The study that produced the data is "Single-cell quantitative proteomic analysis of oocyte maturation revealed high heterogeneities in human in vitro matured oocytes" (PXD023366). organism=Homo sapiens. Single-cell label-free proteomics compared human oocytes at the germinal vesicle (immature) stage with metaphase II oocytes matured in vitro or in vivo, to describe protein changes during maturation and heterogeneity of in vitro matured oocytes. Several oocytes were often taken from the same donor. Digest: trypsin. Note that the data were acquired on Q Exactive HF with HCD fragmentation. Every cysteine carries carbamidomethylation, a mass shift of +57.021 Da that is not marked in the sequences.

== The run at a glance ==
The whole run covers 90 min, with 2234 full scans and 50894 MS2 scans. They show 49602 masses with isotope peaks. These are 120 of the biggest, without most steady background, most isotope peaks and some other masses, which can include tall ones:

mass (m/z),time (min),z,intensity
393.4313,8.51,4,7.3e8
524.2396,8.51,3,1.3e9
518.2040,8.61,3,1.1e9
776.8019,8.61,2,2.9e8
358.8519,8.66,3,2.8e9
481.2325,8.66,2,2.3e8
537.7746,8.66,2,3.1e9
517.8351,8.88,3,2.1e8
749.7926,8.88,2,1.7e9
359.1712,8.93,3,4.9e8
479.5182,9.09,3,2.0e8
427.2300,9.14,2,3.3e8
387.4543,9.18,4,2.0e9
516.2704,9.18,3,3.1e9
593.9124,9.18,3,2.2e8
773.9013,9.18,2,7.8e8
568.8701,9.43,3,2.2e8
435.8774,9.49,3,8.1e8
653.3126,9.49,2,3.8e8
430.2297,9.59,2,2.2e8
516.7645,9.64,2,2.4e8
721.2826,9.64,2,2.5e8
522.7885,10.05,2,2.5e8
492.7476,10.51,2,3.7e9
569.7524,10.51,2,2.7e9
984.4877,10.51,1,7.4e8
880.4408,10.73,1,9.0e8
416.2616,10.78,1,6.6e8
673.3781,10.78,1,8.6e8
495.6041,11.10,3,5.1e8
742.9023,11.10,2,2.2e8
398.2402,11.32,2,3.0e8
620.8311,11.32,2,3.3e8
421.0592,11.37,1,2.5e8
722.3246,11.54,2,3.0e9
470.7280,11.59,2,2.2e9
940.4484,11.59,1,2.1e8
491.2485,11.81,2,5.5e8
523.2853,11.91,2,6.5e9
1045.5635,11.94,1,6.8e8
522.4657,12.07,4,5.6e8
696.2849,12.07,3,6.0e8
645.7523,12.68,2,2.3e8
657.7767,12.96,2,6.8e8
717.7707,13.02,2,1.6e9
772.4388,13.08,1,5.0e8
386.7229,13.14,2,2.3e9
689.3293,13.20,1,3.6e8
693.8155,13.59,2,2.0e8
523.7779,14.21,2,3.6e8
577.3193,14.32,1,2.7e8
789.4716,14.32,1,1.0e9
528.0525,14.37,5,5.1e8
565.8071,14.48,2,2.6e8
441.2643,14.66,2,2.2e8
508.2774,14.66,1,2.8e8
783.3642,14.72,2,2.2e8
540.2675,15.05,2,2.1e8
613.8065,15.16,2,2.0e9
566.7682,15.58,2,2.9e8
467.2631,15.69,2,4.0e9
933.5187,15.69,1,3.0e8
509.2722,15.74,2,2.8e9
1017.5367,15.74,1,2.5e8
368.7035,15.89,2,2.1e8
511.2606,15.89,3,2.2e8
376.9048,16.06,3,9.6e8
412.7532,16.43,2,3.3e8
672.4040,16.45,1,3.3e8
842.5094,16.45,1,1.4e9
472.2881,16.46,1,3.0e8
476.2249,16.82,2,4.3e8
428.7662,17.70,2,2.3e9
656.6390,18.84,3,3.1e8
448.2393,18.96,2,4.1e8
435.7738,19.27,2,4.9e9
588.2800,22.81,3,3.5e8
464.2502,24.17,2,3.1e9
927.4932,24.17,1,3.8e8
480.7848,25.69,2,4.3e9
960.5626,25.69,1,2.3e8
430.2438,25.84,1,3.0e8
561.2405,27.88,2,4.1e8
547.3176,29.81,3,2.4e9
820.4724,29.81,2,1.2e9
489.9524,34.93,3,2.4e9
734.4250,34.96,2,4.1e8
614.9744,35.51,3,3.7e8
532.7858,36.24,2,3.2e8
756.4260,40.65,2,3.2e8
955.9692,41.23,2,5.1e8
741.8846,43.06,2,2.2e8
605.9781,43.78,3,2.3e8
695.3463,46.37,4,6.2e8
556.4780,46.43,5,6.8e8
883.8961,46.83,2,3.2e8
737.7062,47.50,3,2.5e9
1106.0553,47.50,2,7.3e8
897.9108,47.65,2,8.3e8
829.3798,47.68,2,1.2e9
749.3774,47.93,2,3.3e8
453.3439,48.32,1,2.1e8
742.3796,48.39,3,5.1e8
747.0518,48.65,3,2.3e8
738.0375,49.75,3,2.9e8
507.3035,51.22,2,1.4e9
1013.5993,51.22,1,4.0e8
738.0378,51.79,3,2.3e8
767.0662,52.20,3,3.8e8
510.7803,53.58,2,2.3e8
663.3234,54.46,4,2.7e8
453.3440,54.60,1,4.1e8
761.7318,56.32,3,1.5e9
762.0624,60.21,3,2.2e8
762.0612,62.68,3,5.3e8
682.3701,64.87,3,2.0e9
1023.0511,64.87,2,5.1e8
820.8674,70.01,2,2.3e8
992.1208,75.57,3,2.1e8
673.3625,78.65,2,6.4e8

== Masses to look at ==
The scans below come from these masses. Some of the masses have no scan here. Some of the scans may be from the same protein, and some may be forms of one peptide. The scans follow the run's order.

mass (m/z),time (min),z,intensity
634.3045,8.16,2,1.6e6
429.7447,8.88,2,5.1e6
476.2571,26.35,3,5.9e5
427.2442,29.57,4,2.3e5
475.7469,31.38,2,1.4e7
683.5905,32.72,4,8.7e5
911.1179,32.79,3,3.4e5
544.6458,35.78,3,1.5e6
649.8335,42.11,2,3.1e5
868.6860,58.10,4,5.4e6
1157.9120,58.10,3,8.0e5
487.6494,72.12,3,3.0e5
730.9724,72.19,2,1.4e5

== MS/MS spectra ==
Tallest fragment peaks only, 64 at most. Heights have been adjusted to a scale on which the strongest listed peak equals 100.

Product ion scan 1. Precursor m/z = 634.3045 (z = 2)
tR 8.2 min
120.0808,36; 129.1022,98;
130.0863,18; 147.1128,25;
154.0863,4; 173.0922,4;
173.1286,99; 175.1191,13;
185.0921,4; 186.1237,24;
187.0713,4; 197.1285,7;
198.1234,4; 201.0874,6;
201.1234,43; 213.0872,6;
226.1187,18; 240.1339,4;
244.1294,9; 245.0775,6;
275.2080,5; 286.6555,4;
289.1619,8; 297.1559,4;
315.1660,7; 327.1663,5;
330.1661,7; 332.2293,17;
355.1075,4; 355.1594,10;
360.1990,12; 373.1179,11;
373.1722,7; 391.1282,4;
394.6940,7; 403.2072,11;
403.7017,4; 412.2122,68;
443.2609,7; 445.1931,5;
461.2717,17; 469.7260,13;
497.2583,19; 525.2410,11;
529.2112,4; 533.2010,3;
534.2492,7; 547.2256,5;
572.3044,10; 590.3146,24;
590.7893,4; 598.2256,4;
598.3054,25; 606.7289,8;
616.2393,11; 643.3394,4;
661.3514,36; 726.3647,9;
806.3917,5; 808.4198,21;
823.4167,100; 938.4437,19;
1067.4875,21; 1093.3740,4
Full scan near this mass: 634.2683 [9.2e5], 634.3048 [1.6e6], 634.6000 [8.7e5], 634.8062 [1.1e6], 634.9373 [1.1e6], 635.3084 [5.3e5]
Proposed peptides: {"ITDDGIQAFCK": "90%"}
From: F-box and leucine-rich repeat protein 13 (FBXL13, Q8NEE6)
Identified fragments: 147.11 (y1); 823.42 (y7); 412.21 (y7++); 938.44 (y8); 469.73 (y8++); 330.17 (b3); 445.19 (b4); 129.10 (y1-H2O); 130.09 (y1-NH3); 806.39 (y7-NH3); 403.70 (y7-NH3++); 197.13 (b2-H2O); 120.08 (imm. F)

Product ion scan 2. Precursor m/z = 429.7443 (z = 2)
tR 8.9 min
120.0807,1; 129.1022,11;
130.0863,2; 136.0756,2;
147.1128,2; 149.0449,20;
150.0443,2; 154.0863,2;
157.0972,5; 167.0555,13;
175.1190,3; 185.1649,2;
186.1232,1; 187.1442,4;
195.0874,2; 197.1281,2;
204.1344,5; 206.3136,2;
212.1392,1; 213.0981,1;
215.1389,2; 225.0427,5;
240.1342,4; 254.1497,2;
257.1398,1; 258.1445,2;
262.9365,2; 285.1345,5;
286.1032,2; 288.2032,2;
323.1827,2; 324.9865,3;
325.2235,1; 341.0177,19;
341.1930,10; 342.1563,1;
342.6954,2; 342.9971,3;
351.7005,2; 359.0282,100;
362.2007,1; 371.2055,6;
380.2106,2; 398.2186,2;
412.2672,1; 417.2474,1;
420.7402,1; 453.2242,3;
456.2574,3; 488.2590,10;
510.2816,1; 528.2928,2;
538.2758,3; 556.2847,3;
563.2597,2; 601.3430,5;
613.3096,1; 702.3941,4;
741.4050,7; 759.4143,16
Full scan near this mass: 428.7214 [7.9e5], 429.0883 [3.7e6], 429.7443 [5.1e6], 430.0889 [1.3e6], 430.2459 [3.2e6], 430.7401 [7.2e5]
Proposed peptides: {"VGTLFHGK": "99%"}
From: Transducin-like enhancer protein 7 (TLE7, A0A1W2PR48)
Identified fragments: 147.11 (y1); 204.13 (y2); 341.19 (y3); 488.26 (y4); 601.34 (y5); 702.39 (y6); 351.70 (y6++); 759.41 (y7); 380.21 (y7++); 157.10 (b2); 258.14 (b3); 130.09 (y1-NH3); 186.12 (y2-H2O); 323.18 (y3-H2O); 342.70 (y6-H2O++); 741.41 (y7-H2O); 371.21 (y7-H2O++); 240.13 (b3-H2O); 129.10 (a2); 420.74 (precursor-H2O++); 342.16 (internal-FHG); 398.22 (internal-LFH); 120.08 (imm. F)

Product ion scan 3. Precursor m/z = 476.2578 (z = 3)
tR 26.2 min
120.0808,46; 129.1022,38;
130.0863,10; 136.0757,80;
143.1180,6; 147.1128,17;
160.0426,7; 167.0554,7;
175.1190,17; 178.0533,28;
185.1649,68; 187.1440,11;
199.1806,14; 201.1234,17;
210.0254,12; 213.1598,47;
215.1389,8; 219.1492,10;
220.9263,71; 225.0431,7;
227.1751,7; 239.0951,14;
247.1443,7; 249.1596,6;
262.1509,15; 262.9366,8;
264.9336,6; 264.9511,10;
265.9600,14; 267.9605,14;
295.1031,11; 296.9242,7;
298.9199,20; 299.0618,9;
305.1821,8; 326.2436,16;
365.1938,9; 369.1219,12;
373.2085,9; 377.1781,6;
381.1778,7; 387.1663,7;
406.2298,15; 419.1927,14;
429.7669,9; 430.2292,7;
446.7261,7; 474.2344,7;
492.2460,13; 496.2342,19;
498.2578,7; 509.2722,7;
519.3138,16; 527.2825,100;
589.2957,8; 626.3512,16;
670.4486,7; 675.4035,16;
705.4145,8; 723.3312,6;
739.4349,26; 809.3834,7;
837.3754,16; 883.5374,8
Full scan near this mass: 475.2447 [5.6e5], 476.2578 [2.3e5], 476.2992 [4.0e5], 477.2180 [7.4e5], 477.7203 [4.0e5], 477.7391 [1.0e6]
Proposed peptides: {"KEFSPYGVITSAK": "99%"}
From: Polyadenylate-binding protein 1-like (PABPC1L, Q4VXU2)
Identified fragments: 147.11 (y1); 305.18 (y3); 406.23 (y4); 519.31 (y5); 675.40 (y7); 492.25 (b4); 589.30 (b5); 809.38 (b7); 129.10 (y1-H2O); 130.09 (y1-NH3); 201.12 (y2-NH3); 474.23 (b4-H2O); 120.08 (imm. F); 136.08 (imm. Y)
Probable co-eluting peptide: VLLVPGPEK, 2+, precursor 476.30. Ions: 213.16 (b2); 326.24 (b3); 373.21 (y3); 430.23 (y4); 527.28 (y5); 626.35 (y6); 739.43 (y7)

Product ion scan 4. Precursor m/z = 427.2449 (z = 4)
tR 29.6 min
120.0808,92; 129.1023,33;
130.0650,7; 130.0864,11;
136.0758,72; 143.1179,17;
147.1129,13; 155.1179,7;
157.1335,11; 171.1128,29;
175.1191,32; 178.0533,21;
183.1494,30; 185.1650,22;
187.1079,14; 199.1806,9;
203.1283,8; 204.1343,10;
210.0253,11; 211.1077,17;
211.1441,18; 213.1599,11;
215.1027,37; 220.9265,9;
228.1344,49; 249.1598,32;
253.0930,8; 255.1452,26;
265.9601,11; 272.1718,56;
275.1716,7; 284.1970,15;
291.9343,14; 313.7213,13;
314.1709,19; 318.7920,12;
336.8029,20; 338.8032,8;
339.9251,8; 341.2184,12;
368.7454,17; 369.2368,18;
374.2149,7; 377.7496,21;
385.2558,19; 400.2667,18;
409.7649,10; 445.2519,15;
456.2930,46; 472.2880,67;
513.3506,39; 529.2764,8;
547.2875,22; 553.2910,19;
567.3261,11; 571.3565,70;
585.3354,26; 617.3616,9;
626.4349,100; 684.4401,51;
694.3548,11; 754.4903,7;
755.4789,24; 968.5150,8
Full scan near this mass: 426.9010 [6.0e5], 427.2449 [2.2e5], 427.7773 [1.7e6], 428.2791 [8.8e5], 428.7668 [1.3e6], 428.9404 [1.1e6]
Proposed peptides: {"LYPLIHDVHTQLAGK at M+1": "90%", "ELQPPEASIAVVSIPR": "5%"}
More than one peptide fits the precursor and some of the fragments.
From: Polyadenylate-binding protein 1-like (PABPC1L, Q4VXU2)
Identified fragments (best match): 147.11 (y1); 204.13 (y2); 275.17 (y3); 617.36 (y6); 968.52 (y9); 553.29 (y10++); 129.10 (y1-H2O); 130.09 (y1-NH3); 187.11 (y2-NH3); 249.16 (a2); 136.08 (imm. Y)

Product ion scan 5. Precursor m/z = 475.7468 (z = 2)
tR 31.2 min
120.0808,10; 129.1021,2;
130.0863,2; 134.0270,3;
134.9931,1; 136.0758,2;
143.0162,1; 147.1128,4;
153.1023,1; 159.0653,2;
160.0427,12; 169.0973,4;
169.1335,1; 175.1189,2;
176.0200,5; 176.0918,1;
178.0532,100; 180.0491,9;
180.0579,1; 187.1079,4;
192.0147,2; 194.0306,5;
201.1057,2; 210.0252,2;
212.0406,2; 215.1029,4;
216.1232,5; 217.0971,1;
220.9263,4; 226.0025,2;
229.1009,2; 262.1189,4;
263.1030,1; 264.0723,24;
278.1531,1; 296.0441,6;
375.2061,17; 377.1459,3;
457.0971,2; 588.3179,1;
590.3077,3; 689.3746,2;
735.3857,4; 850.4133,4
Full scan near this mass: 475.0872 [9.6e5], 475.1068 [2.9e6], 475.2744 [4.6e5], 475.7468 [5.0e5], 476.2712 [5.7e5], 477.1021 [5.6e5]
Proposed peptides: {"VDFNVPMK at M+1": "90%"}
From: Phosphoglycerate kinase 1 (PGK1, P00558) (or a close relative)
Identified fragments: 147.11 (y1); 278.15 (y2); 375.21 (y3); 588.32 (y5); 735.39 (y6); 850.41 (y7); 215.10 (b2); 129.10 (y1-H2O); 130.09 (y1-NH3); 187.11 (a2); 120.08 (imm. F)

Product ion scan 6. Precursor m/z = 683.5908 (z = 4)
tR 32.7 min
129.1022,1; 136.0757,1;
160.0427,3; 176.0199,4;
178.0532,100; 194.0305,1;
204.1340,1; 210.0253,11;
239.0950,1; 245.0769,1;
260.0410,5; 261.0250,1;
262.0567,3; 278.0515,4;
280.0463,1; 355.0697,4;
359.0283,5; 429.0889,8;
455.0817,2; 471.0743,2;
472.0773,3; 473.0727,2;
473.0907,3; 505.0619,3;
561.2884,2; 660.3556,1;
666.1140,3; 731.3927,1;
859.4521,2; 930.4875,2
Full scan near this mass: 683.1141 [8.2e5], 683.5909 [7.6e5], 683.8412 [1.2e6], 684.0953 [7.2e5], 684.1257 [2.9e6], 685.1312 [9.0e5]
Proposed peptides: {"QEVDEQPQHPLHVTYAGAAVDELGK": "90%"}
From: Phosphatidylethanolamine-binding protein 1 (PEBP1, P30086)
Identified fragments: 204.13 (y2); 561.29 (y5); 660.36 (y6); 731.39 (y7); 859.45 (y9); 930.49 (y10); 129.10 (y1-H2O); 136.08 (imm. Y)

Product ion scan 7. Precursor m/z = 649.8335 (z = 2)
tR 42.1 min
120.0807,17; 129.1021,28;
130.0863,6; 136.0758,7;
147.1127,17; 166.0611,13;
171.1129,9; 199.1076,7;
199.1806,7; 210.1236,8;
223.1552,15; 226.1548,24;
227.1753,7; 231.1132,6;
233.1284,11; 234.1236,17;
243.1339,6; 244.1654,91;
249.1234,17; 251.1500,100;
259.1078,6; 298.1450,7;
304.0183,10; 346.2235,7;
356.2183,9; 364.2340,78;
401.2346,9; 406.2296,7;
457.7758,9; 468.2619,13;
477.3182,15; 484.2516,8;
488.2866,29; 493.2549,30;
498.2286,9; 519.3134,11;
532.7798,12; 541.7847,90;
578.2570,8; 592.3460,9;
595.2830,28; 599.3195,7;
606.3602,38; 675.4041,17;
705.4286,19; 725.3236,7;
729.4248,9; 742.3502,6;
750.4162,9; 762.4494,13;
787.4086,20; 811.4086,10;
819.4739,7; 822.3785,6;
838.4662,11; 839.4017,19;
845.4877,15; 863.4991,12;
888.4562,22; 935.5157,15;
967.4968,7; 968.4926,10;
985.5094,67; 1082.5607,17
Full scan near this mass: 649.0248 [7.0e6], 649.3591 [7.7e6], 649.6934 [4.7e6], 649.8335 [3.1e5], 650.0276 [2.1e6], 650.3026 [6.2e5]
Against scan 3, the neutral mass is about 128.10 Da lighter. Recurring here: scan 3's y1, y4, y5 and y7.
Proposed peptides: {"EFSPYGVITSAK": "90%"}
From: Polyadenylate-binding protein 1-like (PABPC1L, Q4VXU2)
Identified fragments: 147.11 (y1); 406.23 (y4); 519.31 (y5); 675.40 (y7); 838.47 (y8); 935.52 (y9); 468.26 (y9++); 129.10 (y1-H2O); 130.09 (y1-NH3); 259.11 (b2-H2O); 249.12 (a2); 120.08 (imm. F); 136.08 (imm. Y)
Probable co-eluting peptide: LHIIEVGTPPTGNQPFPK, 3+, precursor 649.02. Ions: 244.17 (y2); 251.15 (b2); 364.23 (b3); 477.32 (b4); 488.29 (y4); 606.36 (b5); 705.43 (b6); 762.45 (b7); 787.41 (y7); 863.50 (b8); 888.46 (y8); 985.51 (y9); 1082.56 (y10)

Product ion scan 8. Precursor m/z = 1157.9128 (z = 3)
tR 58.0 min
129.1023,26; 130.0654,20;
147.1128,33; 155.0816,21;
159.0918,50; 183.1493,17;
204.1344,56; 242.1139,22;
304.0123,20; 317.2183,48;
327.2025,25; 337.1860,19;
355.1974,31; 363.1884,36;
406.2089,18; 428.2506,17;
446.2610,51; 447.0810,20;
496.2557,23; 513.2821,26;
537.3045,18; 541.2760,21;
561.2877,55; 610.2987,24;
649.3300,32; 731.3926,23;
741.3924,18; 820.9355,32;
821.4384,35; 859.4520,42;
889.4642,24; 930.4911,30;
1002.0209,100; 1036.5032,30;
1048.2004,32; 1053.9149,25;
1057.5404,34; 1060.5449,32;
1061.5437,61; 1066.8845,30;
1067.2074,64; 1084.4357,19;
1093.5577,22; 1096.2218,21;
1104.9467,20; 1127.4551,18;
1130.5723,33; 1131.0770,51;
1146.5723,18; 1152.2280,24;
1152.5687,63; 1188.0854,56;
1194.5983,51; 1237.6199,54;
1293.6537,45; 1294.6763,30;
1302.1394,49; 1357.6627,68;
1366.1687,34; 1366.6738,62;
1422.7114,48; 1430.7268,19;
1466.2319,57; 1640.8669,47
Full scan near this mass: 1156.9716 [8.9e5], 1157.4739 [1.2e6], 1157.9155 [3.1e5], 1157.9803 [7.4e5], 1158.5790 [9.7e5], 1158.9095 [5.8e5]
Against scan 6, the neutral mass is about 740.38 Da heavier. The peaks in common include that scan's y2, y5, y7, y9 and y10.
Proposed peptides: {"WSGPLSLQEVDEQPQHPLHVTYAGAAVDELGK": "99%"}
From: Phosphatidylethanolamine-binding protein 1 (PEBP1, P30086)
Identified fragments: 147.11 (y1); 204.13 (y2); 317.22 (y3); 446.26 (y4); 561.29 (y5); 731.39 (y7); 859.45 (y9); 930.49 (y10); 1093.56 (y11); 1194.60 (y12); 1430.73 (y14); 1640.87 (y16); 820.94 (y16++); 889.46 (y17++); 1002.02 (y19++); 1130.57 (y21++); 1188.09 (y22++); 1237.62 (y23++); 1302.14 (y24++); 1366.17 (y25++); 1422.71 (y26++); 1466.23 (y27++); 541.28 (b5); 741.39 (b7); 129.10 (y1-H2O); 428.25 (y4-H2O); 1057.54 (y20-NH3++); 1357.66 (y25-NH3++); 610.30 (b6-H2O); 513.28 (a5); 1152.23 (precursor-NH3+++); 155.08 (internal-GP); 242.11 (internal-SGP); 355.20 (internal-SGPL); 159.09 (imm. W); 821.44 (y16++ 13C); 1131.08 (y21++ 13C); 1152.57 (precursor-NH3+++ 13C); 1366.67 (y25++ 13C)

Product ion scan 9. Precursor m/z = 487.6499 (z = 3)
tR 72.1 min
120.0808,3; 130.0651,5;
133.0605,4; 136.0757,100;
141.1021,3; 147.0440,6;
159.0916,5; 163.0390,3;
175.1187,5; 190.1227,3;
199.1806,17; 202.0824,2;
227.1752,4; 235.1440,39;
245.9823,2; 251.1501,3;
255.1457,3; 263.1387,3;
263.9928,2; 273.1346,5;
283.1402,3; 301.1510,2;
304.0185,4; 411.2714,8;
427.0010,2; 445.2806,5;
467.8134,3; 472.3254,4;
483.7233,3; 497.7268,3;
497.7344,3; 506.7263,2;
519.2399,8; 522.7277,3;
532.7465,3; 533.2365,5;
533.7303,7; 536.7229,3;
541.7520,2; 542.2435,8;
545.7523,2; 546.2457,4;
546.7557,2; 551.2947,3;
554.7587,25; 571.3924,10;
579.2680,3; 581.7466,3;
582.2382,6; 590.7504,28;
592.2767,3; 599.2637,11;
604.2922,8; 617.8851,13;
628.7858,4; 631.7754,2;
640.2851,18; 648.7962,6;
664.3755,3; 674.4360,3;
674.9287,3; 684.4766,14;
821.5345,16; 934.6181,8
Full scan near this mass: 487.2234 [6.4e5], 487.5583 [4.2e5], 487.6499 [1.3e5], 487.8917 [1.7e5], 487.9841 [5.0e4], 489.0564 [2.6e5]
Proposed peptides: {"ILGGSVLHLVLALR": "99%"}
From: Ubiquitin-like protein NEDD8 (NEDD8, Q15843)
Identified fragments: 175.12 (y1); 472.33 (y4); 571.39 (y5); 684.48 (y6); 821.53 (y7); 411.27 (y7++); 934.62 (y8); 467.81 (y8++); 617.89 (y12++); 227.18 (b2); 199.18 (a2); 202.08 (internal-GGS); 301.15 (internal-GGSV)

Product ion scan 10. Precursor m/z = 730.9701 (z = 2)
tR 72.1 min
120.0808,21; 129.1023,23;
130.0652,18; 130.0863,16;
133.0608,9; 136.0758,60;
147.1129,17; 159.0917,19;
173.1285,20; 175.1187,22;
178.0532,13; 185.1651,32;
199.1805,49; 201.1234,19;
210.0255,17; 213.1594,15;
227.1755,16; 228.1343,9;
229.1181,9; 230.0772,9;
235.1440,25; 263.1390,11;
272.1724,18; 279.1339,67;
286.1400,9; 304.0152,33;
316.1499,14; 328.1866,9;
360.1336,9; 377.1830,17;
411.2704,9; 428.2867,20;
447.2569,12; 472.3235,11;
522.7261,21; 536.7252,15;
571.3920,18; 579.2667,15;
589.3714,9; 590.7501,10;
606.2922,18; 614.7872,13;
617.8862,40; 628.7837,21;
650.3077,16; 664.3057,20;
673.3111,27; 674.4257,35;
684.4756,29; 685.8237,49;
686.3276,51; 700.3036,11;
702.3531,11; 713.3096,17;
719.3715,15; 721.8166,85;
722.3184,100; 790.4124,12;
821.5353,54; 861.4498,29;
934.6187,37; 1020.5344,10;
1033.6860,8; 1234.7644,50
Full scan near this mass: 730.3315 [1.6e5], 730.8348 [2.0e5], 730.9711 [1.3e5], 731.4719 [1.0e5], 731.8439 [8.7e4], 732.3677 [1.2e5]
Same neutral mass as scan 9, at another charge and at about the same time. The peaks in common include scan 9's y1, y4, y5, y6, y7, y7++, y8 and y12++.
Proposed peptides: {"ILGGSVLHLVLALR": "99%"}
From: Ubiquitin-like protein NEDD8 (NEDD8, Q15843)
Identified fragments: 175.12 (y1); 472.32 (y4); 571.39 (y5); 684.48 (y6); 821.54 (y7); 411.27 (y7++); 934.62 (y8); 1033.69 (y9); 589.37 (y11++); 1234.76 (y12); 617.89 (y12++); 674.43 (y13++); 227.18 (b2); 199.18 (a2); 228.13 (internal-LGG)
Probable co-eluting peptide: SLDLTDNALGDGGVAALCEGLK, 3+, precursor 730.37. Ions: 147.11 (y1); 201.12 (b2); 316.15 (b3); 606.29 (y5); 719.37 (y6); 790.41 (y7); 861.45 (y8)

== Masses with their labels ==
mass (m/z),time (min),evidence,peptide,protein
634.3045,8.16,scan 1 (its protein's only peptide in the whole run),ITDDGIQAFCK,FBXL13 (rests on one peptide)
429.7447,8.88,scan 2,VGTLFHGK,TLE7
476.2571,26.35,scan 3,KEFSPYGVITSAK,PABPC1L
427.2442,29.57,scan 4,LYPLIHDVHTQLAGK at M+1,PABPC1L
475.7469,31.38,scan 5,VDFNVPMK at M+1,PGK1 (or a close relative)
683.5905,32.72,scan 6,QEVDEQPQHPLHVTYAGAAVDELGK,PEBP1
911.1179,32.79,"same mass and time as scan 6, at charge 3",QEVDEQPQHPLHVTYAGAAVDELGK,PEBP1
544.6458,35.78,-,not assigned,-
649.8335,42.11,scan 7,EFSPYGVITSAK,PABPC1L
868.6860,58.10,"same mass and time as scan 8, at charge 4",WSGPLSLQEVDEQPQHPLHVTYAGAAVDELGK,PEBP1
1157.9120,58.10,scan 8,WSGPLSLQEVDEQPQHPLHVTYAGAAVDELGK,PEBP1
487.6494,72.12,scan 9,ILGGSVLHLVLALR,NEDD8
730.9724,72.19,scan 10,ILGGSVLHLVLALR,NEDD8

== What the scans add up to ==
- Scans 3, 4 and 7: 3 peptides of Polyadenylate-binding protein 1-like (PABPC1L, Q4VXU2). These scans cover residues 312-324 and 557-571 of its 619 residues.
- Scans 6 and 8: 2 peptides of Phosphatidylethanolamine-binding protein 1 (PEBP1, P30086). These scans cover residues 8-39 of its 187 residues.